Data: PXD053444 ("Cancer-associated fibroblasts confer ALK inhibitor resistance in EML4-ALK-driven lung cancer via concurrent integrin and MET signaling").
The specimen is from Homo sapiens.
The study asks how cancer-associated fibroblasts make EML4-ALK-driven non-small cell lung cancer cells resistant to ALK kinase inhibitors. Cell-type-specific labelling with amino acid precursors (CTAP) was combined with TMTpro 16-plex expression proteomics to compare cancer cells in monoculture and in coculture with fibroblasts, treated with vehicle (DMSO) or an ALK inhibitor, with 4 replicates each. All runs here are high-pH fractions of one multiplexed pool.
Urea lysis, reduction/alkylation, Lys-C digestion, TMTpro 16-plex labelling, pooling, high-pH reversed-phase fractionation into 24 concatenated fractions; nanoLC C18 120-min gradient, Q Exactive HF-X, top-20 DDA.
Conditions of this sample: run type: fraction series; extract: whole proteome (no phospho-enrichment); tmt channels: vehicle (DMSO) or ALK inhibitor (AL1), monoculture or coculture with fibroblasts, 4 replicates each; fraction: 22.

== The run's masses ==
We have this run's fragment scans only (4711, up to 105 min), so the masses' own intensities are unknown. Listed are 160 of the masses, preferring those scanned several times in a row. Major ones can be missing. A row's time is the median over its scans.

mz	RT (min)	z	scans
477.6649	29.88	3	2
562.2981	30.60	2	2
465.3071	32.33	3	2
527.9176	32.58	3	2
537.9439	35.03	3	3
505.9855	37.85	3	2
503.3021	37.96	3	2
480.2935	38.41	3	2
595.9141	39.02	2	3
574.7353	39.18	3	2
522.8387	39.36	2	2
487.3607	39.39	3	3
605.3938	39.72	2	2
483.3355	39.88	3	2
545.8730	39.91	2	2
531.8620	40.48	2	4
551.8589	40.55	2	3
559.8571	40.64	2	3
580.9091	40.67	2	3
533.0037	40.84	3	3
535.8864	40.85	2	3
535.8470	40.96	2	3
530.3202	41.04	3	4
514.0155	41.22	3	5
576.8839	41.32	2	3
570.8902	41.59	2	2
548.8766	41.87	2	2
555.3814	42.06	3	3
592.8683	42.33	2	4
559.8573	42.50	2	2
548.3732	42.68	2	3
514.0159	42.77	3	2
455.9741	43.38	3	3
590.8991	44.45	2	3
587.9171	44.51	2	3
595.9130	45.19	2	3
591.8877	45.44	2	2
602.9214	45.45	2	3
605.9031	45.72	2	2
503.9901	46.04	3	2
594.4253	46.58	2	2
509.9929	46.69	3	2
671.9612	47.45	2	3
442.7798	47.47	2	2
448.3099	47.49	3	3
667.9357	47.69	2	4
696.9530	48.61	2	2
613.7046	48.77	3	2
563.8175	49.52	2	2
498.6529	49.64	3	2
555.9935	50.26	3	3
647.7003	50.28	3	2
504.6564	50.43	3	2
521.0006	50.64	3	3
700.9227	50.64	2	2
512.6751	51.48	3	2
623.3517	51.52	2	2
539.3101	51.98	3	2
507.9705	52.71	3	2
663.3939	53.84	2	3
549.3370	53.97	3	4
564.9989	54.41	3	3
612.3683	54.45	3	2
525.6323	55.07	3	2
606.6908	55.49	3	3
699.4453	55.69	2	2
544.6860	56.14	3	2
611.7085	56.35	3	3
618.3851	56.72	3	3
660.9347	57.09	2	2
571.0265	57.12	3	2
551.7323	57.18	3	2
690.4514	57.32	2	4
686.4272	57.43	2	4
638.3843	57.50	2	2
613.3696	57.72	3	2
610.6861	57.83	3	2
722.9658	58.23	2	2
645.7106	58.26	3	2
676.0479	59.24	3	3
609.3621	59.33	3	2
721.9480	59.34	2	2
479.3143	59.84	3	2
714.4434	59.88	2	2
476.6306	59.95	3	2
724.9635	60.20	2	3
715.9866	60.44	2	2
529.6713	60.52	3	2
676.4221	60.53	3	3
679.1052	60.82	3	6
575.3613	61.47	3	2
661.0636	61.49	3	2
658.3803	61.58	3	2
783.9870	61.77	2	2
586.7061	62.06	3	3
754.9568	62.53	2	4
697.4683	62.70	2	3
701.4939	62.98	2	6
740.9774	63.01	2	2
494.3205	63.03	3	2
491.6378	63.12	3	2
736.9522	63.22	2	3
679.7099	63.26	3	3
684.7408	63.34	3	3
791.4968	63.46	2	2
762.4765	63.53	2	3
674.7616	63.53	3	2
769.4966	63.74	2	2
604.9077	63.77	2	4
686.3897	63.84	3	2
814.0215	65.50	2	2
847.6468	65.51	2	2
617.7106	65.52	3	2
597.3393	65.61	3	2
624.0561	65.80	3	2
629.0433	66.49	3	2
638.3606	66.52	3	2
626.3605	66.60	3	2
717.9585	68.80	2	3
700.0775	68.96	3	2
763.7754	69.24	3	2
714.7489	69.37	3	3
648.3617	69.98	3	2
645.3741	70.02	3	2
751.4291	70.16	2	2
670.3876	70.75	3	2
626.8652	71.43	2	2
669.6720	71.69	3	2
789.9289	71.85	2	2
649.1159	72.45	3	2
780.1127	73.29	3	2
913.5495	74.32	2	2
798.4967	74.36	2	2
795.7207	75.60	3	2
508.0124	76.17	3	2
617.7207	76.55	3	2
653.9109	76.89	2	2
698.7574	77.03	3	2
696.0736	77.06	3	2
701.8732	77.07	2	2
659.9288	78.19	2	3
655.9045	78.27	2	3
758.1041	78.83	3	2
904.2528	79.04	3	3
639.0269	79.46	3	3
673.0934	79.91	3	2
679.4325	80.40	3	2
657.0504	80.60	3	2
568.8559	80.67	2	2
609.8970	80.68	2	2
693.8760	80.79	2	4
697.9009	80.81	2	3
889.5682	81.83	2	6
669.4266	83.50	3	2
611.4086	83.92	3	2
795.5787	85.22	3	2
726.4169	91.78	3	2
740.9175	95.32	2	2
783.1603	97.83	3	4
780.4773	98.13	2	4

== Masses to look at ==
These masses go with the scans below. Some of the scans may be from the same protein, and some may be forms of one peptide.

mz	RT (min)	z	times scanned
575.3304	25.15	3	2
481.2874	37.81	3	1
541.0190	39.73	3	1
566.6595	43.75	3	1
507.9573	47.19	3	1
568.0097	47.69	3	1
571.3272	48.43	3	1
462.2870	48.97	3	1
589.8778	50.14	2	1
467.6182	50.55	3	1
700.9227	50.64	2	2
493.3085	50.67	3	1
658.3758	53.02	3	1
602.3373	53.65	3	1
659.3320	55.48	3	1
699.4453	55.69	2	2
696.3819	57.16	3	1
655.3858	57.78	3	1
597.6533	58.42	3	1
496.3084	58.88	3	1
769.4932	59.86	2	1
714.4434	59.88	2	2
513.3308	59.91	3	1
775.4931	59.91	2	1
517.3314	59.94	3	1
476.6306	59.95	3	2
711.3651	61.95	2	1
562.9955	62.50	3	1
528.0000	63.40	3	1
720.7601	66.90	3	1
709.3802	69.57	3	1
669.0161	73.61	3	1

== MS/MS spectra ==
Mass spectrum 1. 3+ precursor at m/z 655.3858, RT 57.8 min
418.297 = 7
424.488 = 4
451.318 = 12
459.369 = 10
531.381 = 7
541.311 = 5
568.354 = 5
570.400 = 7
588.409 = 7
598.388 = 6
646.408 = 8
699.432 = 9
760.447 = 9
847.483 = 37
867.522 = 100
Fragment annotation:
| m/z | ion |
|---|---|
| 418.297 | b1 |
| 451.318 | y1 |
| 531.381 | b2 |
| 598.388 | y2 |
| 646.408 | b3 |
| 699.432 | y3 |
| 760.447 | b4 |
| 847.483 | b5 |
| 867.522 | y5 |
Proposed sequence: (tmtpro)-LLDNSHLPATFK(tmtpro) 0.99

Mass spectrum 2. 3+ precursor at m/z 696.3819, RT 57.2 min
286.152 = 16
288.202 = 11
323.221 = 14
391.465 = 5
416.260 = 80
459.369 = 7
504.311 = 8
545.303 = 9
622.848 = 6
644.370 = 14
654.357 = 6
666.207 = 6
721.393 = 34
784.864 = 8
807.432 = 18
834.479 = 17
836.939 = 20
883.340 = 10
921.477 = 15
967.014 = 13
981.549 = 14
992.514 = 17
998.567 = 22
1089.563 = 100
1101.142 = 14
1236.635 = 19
Fragment annotation:
| m/z | ion |
|---|---|
| 286.152 | y2-NH3 |
| 416.260 | y3 |
| 545.303 | y4 |
| 644.370 | y5 |
| 721.393 | b4-NH3 |
| 807.432 | y6 |
| 834.479 | b5-NH3 |
| 921.477 | y7 |
| 981.549 | b6-NH3 |
| 992.514 | y8 |
| 998.567 | b6 |
| 1089.563 | y9 |
| 1236.635 | y10 |
Proposed sequence: (tmtpro)-GRYGLFPANYVELRQ 0.99

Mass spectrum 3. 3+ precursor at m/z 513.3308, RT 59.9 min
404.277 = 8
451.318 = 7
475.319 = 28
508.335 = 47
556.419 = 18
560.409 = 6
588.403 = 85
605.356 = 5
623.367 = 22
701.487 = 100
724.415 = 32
Fragment annotation:
| m/z | ion |
|---|---|
| 404.277 | b1 |
| 451.318 | y1 |
| 475.319 | b2 |
| 508.335 | y2 |
| 560.409 | a3 |
| 588.403 | b3 |
| 605.356 | y3-H2O |
| 623.367 | y3 |
| 701.487 | b4 |
| 724.415 | y4 |
Proposed sequence: (tmtpro)-VAIIITDGK(tmtpro) 0.98

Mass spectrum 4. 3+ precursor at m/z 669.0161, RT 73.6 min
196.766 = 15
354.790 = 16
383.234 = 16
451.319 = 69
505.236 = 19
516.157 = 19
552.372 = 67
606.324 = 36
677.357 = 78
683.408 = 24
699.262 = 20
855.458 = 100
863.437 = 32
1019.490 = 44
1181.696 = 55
Fragment annotation:
| m/z | ion |
|---|---|
| 451.319 | y1 |
| 552.372 | y2 |
| 606.324 | b2 |
| 677.357 | b3 |
| 683.408 | y3 |
| 855.458 | y5 |
| 863.437 | b4 |
| 1019.490 | b6-H2O |
Proposed sequence: (tmtpro)-WDAWSSLGDMTK(tmtpro) 0.99

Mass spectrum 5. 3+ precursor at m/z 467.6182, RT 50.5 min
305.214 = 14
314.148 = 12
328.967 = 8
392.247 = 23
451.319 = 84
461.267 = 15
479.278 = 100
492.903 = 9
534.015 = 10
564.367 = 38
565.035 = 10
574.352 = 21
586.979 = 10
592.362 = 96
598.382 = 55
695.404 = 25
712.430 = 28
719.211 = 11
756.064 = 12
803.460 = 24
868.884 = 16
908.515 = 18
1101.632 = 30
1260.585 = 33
Fragment annotation:
| m/z | ion |
|---|---|
| 305.214 | whole tag |
| 392.247 | b1 |
| 451.319 | y1 |
| 461.267 | b2-H2O |
| 479.278 | b2 |
| 564.367 | a3 |
| 574.352 | b3-H2O |
| 592.362 | b3 |
| 598.382 | y2 |
| 695.404 | y3-NH3 |
| 712.430 | y3 |
| 803.460 | b5 |
Proposed sequence: (tmtpro)-SSLPNFK(tmtpro) 0.99

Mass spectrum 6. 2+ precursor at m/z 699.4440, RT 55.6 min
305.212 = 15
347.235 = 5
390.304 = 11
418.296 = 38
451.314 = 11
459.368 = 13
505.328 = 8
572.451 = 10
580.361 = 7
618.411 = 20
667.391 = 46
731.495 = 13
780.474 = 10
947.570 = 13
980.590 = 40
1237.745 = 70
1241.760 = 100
Fragment annotation:
| m/z | ion |
|---|---|
| 305.212 | whole tag |
| 390.304 | a1 |
| 418.296 | b1 |
| 451.314 | y1 |
| 505.328 | b2 |
| 580.361 | y2 |
| 618.411 | b3 |
| 667.391 | y3 |
| 731.495 | b4 |
| 780.474 | y4 |
| 947.570 | b6 |
| 980.590 | y6 |
Proposed sequence: (tmtpro)-ISLISEK(tmtpro) 0.85; alternatively (tmtpro)-LSLLSEK(tmtpro) 0.05; alternatively (tmtpro)-ISLLSEK(tmtpro) 0.05

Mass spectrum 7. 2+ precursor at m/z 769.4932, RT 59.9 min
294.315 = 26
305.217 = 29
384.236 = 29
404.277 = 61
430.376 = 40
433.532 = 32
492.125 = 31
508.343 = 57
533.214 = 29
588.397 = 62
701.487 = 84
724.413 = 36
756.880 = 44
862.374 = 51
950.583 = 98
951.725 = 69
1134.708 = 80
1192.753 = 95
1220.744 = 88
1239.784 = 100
Same neutral mass as scan 3, in a different charge state and at about the same time. Recurring here: scan 3's b1, b3, b4, y2 and y4.
Fragment annotation:
| m/z | ion |
|---|---|
| 404.277 | b1 |
| 508.343 | y2 |
| 588.397 | b3 |
| 701.487 | b4 |
| 724.413 | y4 |
| 950.583 | y6 |
| 1134.708 | y8 |
Proposed sequence: (tmtpro)-VAIIITDGK(tmtpro) 0.98

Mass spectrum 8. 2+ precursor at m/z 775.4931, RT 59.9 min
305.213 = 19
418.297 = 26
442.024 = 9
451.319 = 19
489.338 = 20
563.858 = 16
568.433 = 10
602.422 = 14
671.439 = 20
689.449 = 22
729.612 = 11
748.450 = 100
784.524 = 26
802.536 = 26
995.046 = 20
Fragment annotation:
| m/z | ion |
|---|---|
| 305.213 | whole tag |
| 418.297 | b1 |
| 451.319 | y1 |
| 489.338 | b2 |
| 602.422 | b3 |
| 671.439 | b4-H2O |
| 689.449 | b4 |
| 748.450 | y4 |
| 784.524 | b5-H2O |
| 802.536 | b5 |
Proposed sequence: (tmtpro)-LALSIPAEK(tmtpro) 0.99

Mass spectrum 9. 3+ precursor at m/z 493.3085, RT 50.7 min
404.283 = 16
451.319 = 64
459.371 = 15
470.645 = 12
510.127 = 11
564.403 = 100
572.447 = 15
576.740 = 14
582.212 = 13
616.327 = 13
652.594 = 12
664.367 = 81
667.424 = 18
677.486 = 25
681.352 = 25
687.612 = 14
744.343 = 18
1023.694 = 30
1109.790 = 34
Fragment annotation:
| m/z | ion |
|---|---|
| 404.283 | b1 |
| 451.319 | y1 |
| 564.403 | y2 |
| 664.367 | b3 |
| 677.486 | y3 |
Proposed sequence: (tmtpro)-VMEHLLK(tmtpro) 0.98

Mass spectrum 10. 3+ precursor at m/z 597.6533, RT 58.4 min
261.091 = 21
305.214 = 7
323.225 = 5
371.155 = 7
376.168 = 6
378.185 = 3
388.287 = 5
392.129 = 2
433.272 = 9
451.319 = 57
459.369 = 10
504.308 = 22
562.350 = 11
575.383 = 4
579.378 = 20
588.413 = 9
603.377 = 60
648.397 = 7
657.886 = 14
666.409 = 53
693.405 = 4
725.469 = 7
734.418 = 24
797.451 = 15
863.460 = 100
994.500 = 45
Fragment annotation:
| m/z | ion |
|---|---|
| 261.091 | int(ME) |
| 305.214 | whole tag |
| 392.129 | int(MEM) |
| 433.272 | b1 |
| 451.319 | y1 |
| 504.308 | b2 |
| 562.350 | y2-NH3 |
| 575.383 | a3 |
| 579.378 | y2 |
| 603.377 | b3 |
| 648.397 | y3-H2O |
| 666.409 | y3 |
| 734.418 | b4 |
| 797.451 | y4 |
| 863.460 | b5 |
| 994.500 | b6 |
Proposed sequence: (tmtpro)-QAVMEMMSQK(tmtpro) 0.99

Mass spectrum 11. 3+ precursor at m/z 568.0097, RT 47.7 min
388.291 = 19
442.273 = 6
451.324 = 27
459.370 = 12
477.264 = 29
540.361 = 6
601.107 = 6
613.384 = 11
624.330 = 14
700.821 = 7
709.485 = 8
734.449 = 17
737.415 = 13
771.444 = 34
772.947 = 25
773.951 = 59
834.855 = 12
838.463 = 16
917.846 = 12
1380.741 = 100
Fragment annotation:
| m/z | ion |
|---|---|
| 451.324 | y1 |
| 477.264 | b2 |
| 613.384 | y8 2+ |
| 624.330 | b3 |
| 734.449 | y4-NH3 |
| 737.415 | b4 |
| 838.463 | b5 |
Proposed sequence: (tmtpro)-GDFITIGSRK(tmtpro) 0.99

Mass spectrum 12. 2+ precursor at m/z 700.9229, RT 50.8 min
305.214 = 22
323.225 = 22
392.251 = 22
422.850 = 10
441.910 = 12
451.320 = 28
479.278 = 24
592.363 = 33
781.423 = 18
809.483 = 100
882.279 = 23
The same neutral mass as scan 5, in a different charge state and at about the same time. Recurring here: scan 5's b1, b2, b3 and y1.
Fragment annotation:
| m/z | ion |
|---|---|
| 305.214 | whole tag |
| 392.251 | b1 |
| 451.320 | y1 |
| 479.278 | b2 |
| 592.363 | b3 |
| 809.483 | y4 |
Proposed sequence: (tmtpro)-SSLPNFK(tmtpro) 0.90

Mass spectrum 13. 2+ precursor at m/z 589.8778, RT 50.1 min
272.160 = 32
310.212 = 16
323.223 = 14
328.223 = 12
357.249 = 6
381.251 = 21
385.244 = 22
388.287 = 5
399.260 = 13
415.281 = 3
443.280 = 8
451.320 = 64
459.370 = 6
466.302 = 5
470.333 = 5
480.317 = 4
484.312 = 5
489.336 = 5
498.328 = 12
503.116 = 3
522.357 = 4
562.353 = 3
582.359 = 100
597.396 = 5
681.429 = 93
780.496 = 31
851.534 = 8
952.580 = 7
Fragment annotation:
| m/z | ion |
|---|---|
| 272.160 | int(TAV) |
| 310.212 | b3-H2O |
| 328.223 | b3 |
| 381.251 | b4-H2O |
| 385.244 | int(ITAV) |
| 399.260 | b4 |
| 451.320 | y1 |
| 470.333 | a5 |
| 480.317 | b5-H2O |
| 498.328 | b5 |
| 582.359 | y2 |
| 597.396 | b6 |
| 681.429 | y3 |
| 780.496 | y4 |
| 851.534 | y5 |
| 952.580 | y6 |
Proposed sequence: LITAVVMK(tmtpro) 0.99

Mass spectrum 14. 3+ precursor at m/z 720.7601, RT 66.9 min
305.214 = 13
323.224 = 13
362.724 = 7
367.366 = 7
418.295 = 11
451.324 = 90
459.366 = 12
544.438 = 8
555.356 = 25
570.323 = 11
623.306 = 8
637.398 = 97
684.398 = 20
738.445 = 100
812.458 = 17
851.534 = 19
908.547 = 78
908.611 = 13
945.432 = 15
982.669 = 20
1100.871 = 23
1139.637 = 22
Fragment annotation:
| m/z | ion |
|---|---|
| 305.214 | whole tag |
| 418.295 | b1 |
| 451.324 | y1 |
| 555.356 | b2 |
| 570.323 | b7 2+ |
| 637.398 | y2 |
| 684.398 | b3 |
| 738.445 | y3 |
| 812.458 | b4 |
| 851.534 | y4 |
| 908.547 | y5 |
| 1139.637 | b7 |
Proposed sequence: (tmtpro)-LHEQVLDLGLTWK(tmtpro) 0.99

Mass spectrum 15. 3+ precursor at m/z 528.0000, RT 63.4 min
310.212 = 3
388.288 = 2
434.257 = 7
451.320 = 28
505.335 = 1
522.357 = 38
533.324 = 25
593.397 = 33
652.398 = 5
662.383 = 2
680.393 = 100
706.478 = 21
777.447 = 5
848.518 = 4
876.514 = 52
Fragment annotation:
| m/z | ion |
|---|---|
| 310.212 | int(PVL) |
| 434.257 | b1 |
| 451.320 | y1 |
| 505.335 | a2 |
| 522.357 | y2 |
| 533.324 | b2 |
| 593.397 | y3 |
| 652.398 | a3 |
| 662.383 | b3-H2O |
| 680.393 | b3 |
| 706.478 | y4 |
| 777.447 | b4 |
| 848.518 | a5 |
| 876.514 | b5 |
Proposed sequence: (tmtpro)-EVFPVLAAK(tmtpro) 0.99

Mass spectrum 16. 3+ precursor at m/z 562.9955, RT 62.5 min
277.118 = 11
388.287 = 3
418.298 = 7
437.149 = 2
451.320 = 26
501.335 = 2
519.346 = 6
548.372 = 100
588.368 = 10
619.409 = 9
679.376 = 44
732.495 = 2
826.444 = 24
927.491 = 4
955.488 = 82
Fragment annotation:
| m/z | ion |
|---|---|
| 277.118 | int(FE) |
| 418.298 | b1 |
| 437.149 | int(C(cam)FE) |
| 451.320 | y1 |
| 501.335 | b2-H2O |
| 519.346 | b2 |
| 548.372 | y2 |
| 619.409 | y3 |
| 679.376 | b3 |
| 732.495 | y4 |
| 826.444 | b4 |
| 927.491 | a5 |
| 955.488 | b5 |
Proposed sequence: (tmtpro)-LTC(cam)FELAPK(tmtpro) 0.99

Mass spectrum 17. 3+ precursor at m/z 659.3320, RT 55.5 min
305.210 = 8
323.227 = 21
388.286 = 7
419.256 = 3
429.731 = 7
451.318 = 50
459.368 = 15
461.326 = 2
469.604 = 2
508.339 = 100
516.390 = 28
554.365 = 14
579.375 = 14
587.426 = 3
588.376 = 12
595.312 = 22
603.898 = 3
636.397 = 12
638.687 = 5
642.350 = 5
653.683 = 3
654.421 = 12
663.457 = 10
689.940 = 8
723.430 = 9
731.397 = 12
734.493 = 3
Fragment annotation: no ion series assigned
Proposed sequence: no reliable match

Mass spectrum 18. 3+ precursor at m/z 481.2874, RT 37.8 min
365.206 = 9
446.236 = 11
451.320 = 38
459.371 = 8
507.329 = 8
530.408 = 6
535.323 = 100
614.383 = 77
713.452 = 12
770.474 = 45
Fragment annotation:
| m/z | ion |
|---|---|
| 365.206 | b4 2+ |
| 451.320 | y1 |
| 507.329 | a2 |
| 535.323 | b2 |
| 614.383 | y2 |
| 713.452 | y3 |
| 770.474 | y4 |
Proposed sequence: (tmtpro)-MVHGVYK(tmtpro) 0.99

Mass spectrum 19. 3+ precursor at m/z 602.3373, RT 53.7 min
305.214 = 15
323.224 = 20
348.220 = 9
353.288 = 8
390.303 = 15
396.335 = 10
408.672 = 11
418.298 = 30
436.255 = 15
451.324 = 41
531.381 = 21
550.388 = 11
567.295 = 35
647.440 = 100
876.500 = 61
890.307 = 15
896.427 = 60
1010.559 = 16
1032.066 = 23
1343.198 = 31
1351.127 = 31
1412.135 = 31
Fragment annotation:
| m/z | ion |
|---|---|
| 305.214 | whole tag |
| 436.255 | b1 |
| 451.324 | y1 |
| 550.388 | y2 |
| 567.295 | b2 |
| 647.440 | y3 |
| 896.427 | b5 |
Proposed sequence: (tmtpro)-MMSNQYVPVK(tmtpro) 0.99

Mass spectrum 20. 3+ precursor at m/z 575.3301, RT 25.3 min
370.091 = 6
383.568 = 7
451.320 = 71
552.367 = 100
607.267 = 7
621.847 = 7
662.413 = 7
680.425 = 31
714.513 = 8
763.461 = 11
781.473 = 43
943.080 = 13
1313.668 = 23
Fragment annotation:
| m/z | ion |
|---|---|
| 451.320 | y1 |
| 552.367 | y2 |
| 621.847 | y8-NH3 2+ |
| 662.413 | y3-H2O |
| 680.425 | y3 |
| 763.461 | y4-H2O |
| 781.473 | y4 |
Proposed sequence: (tmtpro)-C(cam)FLAFTQTK(tmtpro) 0.98

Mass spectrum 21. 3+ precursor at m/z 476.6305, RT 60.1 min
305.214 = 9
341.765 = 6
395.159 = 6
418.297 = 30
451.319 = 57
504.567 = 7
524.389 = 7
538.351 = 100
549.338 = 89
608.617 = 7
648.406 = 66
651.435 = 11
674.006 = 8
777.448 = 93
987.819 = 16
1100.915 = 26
Fragment annotation:
| m/z | ion |
|---|---|
| 305.214 | whole tag |
| 418.297 | b1 |
| 451.319 | y1 |
| 538.351 | y2 |
| 549.338 | b2 |
| 648.406 | b3 |
| 651.435 | y3 |
| 777.448 | b4 |
Proposed sequence: (tmtpro)-LMVELSK(tmtpro) 0.98

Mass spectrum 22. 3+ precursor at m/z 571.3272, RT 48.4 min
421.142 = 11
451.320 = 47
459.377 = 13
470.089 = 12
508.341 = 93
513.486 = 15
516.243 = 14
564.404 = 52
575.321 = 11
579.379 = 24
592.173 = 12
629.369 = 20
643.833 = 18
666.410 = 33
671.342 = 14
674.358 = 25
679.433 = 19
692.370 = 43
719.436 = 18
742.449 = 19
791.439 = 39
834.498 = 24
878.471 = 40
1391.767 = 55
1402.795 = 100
Fragment annotation:
| m/z | ion |
|---|---|
| 451.320 | y1 |
| 508.341 | y2 |
| 579.379 | y3 |
| 666.410 | y4 |
| 674.358 | b3-H2O |
| 692.370 | b3 |
| 719.436 | y5-H2O |
| 791.439 | b4 |
| 834.498 | y6 |
| 878.471 | b5 |
Proposed sequence: (tmtpro)-WNSVSPASAGK(tmtpro) 0.99

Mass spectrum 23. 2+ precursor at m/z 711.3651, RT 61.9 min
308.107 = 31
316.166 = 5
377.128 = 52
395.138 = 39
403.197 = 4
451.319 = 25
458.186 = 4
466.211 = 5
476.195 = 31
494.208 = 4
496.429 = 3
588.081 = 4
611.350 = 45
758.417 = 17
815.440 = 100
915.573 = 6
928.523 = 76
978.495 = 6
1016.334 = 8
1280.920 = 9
Fragment annotation:
| m/z | ion |
|---|---|
| 308.107 | b2 |
| 377.128 | b3-H2O |
| 395.138 | b3 |
| 451.319 | y1 |
| 466.211 | a4 |
| 476.195 | b4-H2O |
| 494.208 | b4 |
| 611.350 | y2 |
| 758.417 | y3 |
| 815.440 | y4 |
| 928.523 | y5 |
Proposed sequence: C(cam)FSVLGFC(cam)K(tmtpro) 0.99

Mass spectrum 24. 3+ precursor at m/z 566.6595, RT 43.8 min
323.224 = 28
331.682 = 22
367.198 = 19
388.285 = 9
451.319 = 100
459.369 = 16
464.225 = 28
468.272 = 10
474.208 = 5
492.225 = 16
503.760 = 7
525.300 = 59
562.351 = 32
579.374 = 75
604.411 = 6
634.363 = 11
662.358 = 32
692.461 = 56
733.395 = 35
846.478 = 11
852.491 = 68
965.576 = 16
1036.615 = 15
Fragment annotation:
| m/z | ion |
|---|---|
| 331.682 | b3 2+ |
| 367.198 | b4 2+ |
| 451.319 | y1 |
| 468.272 | b1 |
| 503.760 | b6 2+ |
| 525.300 | b2 |
| 562.351 | y2-NH3 |
| 579.374 | y2 |
| 634.363 | a3 |
| 662.358 | b3 |
| 692.461 | y3 |
| 733.395 | b4 |
| 846.478 | b5 |
| 852.491 | y4 |
| 965.576 | y5 |
| 1036.615 | y6 |
Proposed sequence: (tmtpro)-YGHALC(cam)LQK(tmtpro) 0.99

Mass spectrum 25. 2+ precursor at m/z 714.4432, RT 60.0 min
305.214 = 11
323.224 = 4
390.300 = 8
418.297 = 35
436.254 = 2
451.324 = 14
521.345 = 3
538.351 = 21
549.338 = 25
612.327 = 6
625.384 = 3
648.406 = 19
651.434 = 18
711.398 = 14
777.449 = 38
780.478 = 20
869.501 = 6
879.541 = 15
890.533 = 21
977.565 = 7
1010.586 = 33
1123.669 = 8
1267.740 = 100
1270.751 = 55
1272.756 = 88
The same neutral mass as scan 21, at another charge and at about the same time. The peaks in common include that scan's b1, b2, b3, b4, y1, y2 and y3.
Fragment annotation:
| m/z | ion |
|---|---|
| 305.214 | whole tag |
| 390.300 | a1 |
| 418.297 | b1 |
| 451.324 | y1 |
| 521.345 | a2 |
| 538.351 | y2 |
| 549.338 | b2 |
| 648.406 | b3 |
| 651.434 | y3 |
| 777.449 | b4 |
| 780.478 | y4 |
| 879.541 | y5 |
| 890.533 | b5 |
| 977.565 | b6 |
| 1010.586 | y6 |
Proposed sequence: (tmtpro)-LMVELSK(tmtpro) 0.99

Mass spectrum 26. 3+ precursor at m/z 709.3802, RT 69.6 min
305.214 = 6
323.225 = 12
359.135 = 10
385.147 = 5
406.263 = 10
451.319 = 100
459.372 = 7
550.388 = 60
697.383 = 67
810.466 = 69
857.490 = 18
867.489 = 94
Fragment annotation:
| m/z | ion |
|---|---|
| 305.214 | whole tag |
| 359.135 | int(GWD) |
| 406.263 | b1 |
| 451.319 | y1 |
| 550.388 | y2 |
| 697.383 | b3 |
| 810.466 | b4 |
| 857.490 | y4 |
| 867.489 | b5 |
Proposed sequence: (tmtpro)-TYQIGWDTFC(cam)VK(tmtpro) 0.99

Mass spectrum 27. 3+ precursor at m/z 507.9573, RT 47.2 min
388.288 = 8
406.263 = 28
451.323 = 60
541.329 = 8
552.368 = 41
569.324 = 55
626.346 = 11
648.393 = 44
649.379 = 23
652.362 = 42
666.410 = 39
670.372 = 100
Fragment annotation:
| m/z | ion |
|---|---|
| 406.263 | b1 |
| 451.323 | y1 |
| 541.329 | a2 |
| 552.368 | y2 |
| 569.324 | b2 |
| 648.393 | y3-H2O |
| 649.379 | y3-NH3 |
| 652.362 | b3-H2O |
| 666.410 | y3 |
| 670.372 | b3 |
Proposed sequence: (tmtpro)-TYTWNTK(tmtpro) 0.99

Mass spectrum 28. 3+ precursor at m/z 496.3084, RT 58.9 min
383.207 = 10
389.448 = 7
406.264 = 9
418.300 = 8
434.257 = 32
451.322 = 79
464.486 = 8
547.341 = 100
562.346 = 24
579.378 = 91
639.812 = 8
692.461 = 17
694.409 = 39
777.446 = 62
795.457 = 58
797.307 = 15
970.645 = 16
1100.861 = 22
Fragment annotation:
| m/z | ion |
|---|---|
| 406.264 | a1 |
| 434.257 | b1 |
| 451.322 | y1 |
| 547.341 | b2 |
| 562.346 | y2-NH3 |
| 579.378 | y2 |
| 692.461 | y3 |
| 694.409 | b3 |
| 777.446 | b4-H2O |
| 795.457 | b4 |
Proposed sequence: (tmtpro)-EIFTLQK(tmtpro) 0.99

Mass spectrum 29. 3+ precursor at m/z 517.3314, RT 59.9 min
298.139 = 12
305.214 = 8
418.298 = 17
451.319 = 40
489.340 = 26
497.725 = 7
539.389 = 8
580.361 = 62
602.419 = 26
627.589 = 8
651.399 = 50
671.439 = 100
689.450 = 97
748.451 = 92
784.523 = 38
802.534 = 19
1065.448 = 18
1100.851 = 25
The same neutral mass as scan 8, at another charge and at about the same time. Recurring here: that scan's b1, b3, b4, b5, y1 and y4.
Fragment annotation:
| m/z | ion |
|---|---|
| 298.139 | int(PAE) |
| 305.214 | whole tag |
| 418.298 | b1 |
| 451.319 | y1 |
| 580.361 | y2 |
| 602.419 | b3 |
| 651.399 | y3 |
| 671.439 | b4-H2O |
| 689.450 | b4 |
| 748.451 | y4 |
| 784.523 | b5-H2O |
| 802.534 | b5 |
Proposed sequence: (tmtpro)-LALSIPAEK(tmtpro) 0.99

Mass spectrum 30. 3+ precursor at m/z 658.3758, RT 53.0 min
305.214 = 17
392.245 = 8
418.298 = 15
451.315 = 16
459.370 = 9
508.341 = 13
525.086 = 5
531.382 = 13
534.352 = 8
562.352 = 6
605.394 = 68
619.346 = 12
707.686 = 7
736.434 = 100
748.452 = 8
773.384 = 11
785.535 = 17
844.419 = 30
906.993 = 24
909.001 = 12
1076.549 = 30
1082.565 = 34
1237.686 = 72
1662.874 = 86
Fragment annotation:
| m/z | ion |
|---|---|
| 305.214 | whole tag |
| 392.245 | b1 |
| 451.315 | y1 |
| 508.341 | y2 |
| 534.352 | a3 |
| 562.352 | b3 |
| 605.394 | y3 |
| 619.346 | b9 2+ |
| 736.434 | y4 |
| 748.452 | b5 |
| 1237.686 | b9 |
Proposed sequence: (tmtpro)-SGLSVRFADMPGK(tmtpro) 0.99

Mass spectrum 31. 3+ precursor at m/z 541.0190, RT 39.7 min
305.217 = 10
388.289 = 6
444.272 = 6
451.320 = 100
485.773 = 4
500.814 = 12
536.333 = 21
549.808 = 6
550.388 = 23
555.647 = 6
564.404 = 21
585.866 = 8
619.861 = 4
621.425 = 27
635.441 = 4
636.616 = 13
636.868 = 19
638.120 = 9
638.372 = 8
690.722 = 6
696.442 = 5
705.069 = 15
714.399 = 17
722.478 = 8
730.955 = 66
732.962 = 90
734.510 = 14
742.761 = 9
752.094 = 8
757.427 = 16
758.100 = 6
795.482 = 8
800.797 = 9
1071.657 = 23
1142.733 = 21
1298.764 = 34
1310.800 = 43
Fragment annotation:
| m/z | ion |
|---|---|
| 305.217 | whole tag |
| 444.272 | b5 2+ |
| 451.320 | y1 |
| 500.814 | b6 2+ |
| 536.333 | b7 2+ |
| 550.388 | y2 |
| 585.866 | b8 2+ |
| 621.425 | y3 |
| 734.510 | y4 |
| 757.427 | b4-NH3 |
| 1071.657 | b7 |
Proposed sequence: (tmtpro)-NRQAILAVK(tmtpro) 0.95

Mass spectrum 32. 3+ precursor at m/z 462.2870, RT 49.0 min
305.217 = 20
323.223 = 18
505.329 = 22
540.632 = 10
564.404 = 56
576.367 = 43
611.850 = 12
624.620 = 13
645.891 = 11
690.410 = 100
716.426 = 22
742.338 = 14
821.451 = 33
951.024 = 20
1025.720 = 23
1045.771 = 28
Fragment annotation:
| m/z | ion |
|---|---|
| 505.329 | b2 |
| 564.404 | y2 |
| 576.367 | b3 |
| 690.410 | b4 |
| 821.451 | b5 |
Proposed sequence: (tmtpro)-TVANMIK(tmtpro) 0.95

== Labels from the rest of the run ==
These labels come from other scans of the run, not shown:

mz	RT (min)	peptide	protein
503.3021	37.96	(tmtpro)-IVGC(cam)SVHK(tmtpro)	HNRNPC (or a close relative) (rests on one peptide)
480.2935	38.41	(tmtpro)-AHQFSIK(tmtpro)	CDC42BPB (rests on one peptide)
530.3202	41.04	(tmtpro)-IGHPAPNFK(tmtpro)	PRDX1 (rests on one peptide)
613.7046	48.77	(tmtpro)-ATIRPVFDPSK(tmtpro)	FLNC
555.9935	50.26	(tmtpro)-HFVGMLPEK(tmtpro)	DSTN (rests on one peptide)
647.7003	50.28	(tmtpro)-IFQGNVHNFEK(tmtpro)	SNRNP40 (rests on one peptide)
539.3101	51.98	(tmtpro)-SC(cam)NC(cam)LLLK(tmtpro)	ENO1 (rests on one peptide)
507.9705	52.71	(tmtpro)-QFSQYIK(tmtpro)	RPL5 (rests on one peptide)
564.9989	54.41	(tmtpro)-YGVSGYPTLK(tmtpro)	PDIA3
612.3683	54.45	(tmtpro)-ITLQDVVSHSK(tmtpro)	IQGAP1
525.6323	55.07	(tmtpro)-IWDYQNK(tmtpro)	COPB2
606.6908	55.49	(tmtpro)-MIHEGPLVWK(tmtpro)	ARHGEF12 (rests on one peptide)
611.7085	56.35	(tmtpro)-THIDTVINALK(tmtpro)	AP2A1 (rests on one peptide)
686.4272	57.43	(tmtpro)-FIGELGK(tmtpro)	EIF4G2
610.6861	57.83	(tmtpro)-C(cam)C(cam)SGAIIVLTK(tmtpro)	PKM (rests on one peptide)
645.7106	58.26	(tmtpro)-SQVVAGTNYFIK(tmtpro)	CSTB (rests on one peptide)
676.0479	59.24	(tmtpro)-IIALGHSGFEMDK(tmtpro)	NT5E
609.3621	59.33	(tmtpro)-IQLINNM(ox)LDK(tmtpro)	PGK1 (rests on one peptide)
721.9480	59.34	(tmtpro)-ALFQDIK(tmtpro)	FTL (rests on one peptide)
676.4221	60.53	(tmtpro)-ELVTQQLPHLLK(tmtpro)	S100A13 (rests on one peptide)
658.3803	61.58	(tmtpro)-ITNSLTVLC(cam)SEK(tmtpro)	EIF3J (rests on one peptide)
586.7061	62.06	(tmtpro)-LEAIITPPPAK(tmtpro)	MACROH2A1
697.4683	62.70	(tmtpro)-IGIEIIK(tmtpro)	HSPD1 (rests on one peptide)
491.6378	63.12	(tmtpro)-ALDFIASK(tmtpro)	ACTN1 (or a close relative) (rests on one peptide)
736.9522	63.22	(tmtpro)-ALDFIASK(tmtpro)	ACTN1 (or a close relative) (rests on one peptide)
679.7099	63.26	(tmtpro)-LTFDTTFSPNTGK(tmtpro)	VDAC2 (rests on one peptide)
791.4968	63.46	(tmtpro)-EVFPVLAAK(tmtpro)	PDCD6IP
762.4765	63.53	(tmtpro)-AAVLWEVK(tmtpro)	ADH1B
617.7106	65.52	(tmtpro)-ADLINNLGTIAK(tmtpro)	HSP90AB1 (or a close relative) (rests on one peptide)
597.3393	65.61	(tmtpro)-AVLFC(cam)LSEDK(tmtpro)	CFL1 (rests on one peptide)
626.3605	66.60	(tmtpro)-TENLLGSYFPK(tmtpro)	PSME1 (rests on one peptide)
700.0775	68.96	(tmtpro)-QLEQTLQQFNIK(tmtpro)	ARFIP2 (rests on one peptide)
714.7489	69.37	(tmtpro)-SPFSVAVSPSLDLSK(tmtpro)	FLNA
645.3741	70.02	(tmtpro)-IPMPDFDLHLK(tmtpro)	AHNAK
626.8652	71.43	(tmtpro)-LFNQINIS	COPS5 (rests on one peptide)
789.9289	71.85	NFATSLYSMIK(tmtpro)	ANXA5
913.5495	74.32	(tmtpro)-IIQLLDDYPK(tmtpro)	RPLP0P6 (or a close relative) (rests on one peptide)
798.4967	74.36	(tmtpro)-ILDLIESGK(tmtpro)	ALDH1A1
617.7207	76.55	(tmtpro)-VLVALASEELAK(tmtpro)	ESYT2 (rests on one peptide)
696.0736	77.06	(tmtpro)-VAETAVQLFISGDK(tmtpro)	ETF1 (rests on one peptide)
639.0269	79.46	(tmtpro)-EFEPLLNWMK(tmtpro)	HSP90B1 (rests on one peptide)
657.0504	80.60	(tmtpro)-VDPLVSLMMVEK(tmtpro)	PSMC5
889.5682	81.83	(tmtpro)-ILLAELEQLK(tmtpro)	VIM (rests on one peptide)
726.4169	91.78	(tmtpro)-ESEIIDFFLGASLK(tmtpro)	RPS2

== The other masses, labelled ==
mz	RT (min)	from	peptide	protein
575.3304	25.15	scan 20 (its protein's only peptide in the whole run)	(tmtpro)-C(cam)FLAFTQTK(tmtpro)	CLEC3B (rests on one peptide)
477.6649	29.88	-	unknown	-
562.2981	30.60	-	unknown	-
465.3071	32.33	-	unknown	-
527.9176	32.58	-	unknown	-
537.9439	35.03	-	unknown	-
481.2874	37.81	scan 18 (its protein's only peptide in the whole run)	(tmtpro)-MVHGVYK(tmtpro)	NDUFB6 (rests on one peptide)
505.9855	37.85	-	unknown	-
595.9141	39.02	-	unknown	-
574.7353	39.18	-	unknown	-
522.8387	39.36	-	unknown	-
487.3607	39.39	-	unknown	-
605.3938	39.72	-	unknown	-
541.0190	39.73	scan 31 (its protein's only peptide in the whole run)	(tmtpro)-NRQAILAVK(tmtpro)	PHLDA1 (rests on one peptide)
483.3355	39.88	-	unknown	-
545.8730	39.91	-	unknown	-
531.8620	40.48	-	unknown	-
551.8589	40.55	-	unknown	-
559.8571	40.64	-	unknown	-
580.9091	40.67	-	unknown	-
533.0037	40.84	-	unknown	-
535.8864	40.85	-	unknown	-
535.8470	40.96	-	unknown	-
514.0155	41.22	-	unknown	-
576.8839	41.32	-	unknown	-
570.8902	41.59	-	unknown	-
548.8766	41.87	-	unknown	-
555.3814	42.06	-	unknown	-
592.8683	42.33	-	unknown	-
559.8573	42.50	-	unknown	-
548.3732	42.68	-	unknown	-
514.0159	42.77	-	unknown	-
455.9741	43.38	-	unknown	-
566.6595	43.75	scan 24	(tmtpro)-YGHALC(cam)LQK(tmtpro)	UACA
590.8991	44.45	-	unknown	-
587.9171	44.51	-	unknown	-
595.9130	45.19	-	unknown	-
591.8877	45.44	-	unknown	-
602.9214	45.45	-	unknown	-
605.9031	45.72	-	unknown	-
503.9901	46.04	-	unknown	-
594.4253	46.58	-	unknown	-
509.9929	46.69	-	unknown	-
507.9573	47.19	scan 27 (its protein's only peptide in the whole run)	(tmtpro)-TYTWNTK(tmtpro)	PRPF40A (rests on one peptide)
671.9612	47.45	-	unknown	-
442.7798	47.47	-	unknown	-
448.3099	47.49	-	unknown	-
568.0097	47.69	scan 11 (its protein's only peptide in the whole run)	(tmtpro)-GDFITIGSRK(tmtpro)	AGK (rests on one peptide)
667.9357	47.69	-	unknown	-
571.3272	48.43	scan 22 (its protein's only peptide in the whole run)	(tmtpro)-WNSVSPASAGK(tmtpro)	MTDH (rests on one peptide)
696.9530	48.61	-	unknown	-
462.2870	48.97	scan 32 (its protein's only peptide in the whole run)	(tmtpro)-TVANMIK(tmtpro)	SKP1 (rests on one peptide)
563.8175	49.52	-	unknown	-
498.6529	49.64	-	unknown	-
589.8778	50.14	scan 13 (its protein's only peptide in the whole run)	LITAVVMK(tmtpro)	SEC31A (rests on one peptide)
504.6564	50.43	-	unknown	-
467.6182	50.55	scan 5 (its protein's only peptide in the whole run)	(tmtpro)-SSLPNFK(tmtpro)	SNX6 (rests on one peptide)
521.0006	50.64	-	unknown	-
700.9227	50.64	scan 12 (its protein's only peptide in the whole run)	(tmtpro)-SSLPNFK(tmtpro)	SNX6 (rests on one peptide)
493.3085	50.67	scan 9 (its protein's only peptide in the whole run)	(tmtpro)-VMEHLLK(tmtpro)	LARP6 (rests on one peptide)
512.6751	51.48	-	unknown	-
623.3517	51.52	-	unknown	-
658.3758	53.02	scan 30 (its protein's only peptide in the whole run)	(tmtpro)-SGLSVRFADMPGK(tmtpro)	WBP11 (rests on one peptide)
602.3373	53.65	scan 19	(tmtpro)-MMSNQYVPVK(tmtpro)	UACA
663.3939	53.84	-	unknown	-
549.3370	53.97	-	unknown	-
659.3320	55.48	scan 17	unknown	-
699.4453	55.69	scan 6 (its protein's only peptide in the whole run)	(tmtpro)-ISLISEK(tmtpro)	IKBIP (or a close relative) (rests on one peptide)
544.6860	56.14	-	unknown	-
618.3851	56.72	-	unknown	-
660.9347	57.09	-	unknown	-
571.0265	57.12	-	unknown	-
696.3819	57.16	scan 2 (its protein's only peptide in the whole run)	(tmtpro)-GRYGLFPANYVELRQ	CTTN (rests on one peptide)
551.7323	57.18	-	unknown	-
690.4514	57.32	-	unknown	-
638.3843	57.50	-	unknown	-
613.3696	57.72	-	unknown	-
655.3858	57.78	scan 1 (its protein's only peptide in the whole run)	(tmtpro)-LLDNSHLPATFK(tmtpro)	RAI1 (rests on one peptide)
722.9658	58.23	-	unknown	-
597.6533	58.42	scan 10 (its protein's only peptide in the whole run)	(tmtpro)-QAVMEMMSQK(tmtpro)	PFDN5 (rests on one peptide)
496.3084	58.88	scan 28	(tmtpro)-EIFTLQK(tmtpro)	UACA
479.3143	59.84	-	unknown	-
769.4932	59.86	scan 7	(tmtpro)-VAIIITDGK(tmtpro)	COL12A1
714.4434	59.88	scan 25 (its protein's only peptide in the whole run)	(tmtpro)-LMVELSK(tmtpro)	CCT5 (rests on one peptide)
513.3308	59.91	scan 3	(tmtpro)-VAIIITDGK(tmtpro)	COL12A1
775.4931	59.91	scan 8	(tmtpro)-LALSIPAEK(tmtpro)	UACA
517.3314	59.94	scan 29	(tmtpro)-LALSIPAEK(tmtpro)	UACA
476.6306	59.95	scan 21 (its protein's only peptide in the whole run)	(tmtpro)-LMVELSK(tmtpro)	CCT5 (rests on one peptide)
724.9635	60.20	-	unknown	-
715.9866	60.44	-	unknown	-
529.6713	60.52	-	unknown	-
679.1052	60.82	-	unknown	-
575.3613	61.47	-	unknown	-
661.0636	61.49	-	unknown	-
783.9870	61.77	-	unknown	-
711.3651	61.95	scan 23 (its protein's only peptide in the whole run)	C(cam)FSVLGFC(cam)K(tmtpro)	XRCC5 (rests on one peptide)
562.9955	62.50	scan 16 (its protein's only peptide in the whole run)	(tmtpro)-LTC(cam)FELAPK(tmtpro)	IFI16 (rests on one peptide)
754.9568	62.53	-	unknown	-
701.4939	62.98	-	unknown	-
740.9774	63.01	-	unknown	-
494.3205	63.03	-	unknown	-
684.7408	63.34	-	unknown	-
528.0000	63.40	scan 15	(tmtpro)-EVFPVLAAK(tmtpro)	PDCD6IP
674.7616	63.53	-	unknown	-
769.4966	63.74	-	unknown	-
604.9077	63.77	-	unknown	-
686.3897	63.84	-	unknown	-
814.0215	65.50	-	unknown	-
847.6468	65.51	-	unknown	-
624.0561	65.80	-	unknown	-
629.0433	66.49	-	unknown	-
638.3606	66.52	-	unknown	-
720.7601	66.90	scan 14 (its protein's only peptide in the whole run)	(tmtpro)-LHEQVLDLGLTWK(tmtpro)	ASCC3 (rests on one peptide)
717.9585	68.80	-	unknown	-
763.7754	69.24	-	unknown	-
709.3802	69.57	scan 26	(tmtpro)-TYQIGWDTFC(cam)VK(tmtpro)	COL12A1
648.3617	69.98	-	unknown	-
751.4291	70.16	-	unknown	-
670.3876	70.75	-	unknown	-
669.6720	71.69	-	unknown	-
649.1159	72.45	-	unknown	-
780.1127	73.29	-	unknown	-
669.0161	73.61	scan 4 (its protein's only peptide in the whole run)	(tmtpro)-WDAWSSLGDMTK(tmtpro)	ACBD5 (rests on one peptide)
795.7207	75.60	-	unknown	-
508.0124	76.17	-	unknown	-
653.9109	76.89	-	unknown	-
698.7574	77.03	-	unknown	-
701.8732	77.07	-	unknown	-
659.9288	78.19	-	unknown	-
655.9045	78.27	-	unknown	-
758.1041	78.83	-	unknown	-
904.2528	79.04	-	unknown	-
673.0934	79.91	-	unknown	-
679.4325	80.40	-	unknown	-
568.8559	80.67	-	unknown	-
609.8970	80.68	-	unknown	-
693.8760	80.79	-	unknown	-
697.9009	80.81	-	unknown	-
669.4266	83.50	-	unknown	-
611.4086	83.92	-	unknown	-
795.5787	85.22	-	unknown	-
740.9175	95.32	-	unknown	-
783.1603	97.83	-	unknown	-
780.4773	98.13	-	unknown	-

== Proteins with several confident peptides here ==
- Scans 3, 7 and 26: 2 peptides of Collagen alpha-1(XII) chain (COL12A1, Q99715). These scans cover residues 244-252 and 2212-2223 of its 3063 residues.
- Scans 8, 19, 24, 28 and 29: 4 peptides of Uveal autoantigen with coiled-coil domains and ankyrin repeats (UACA, Q9BZF9). These scans cover residues 111-119, 623-631, 854-863 and 1036-1042 of its 1416 residues.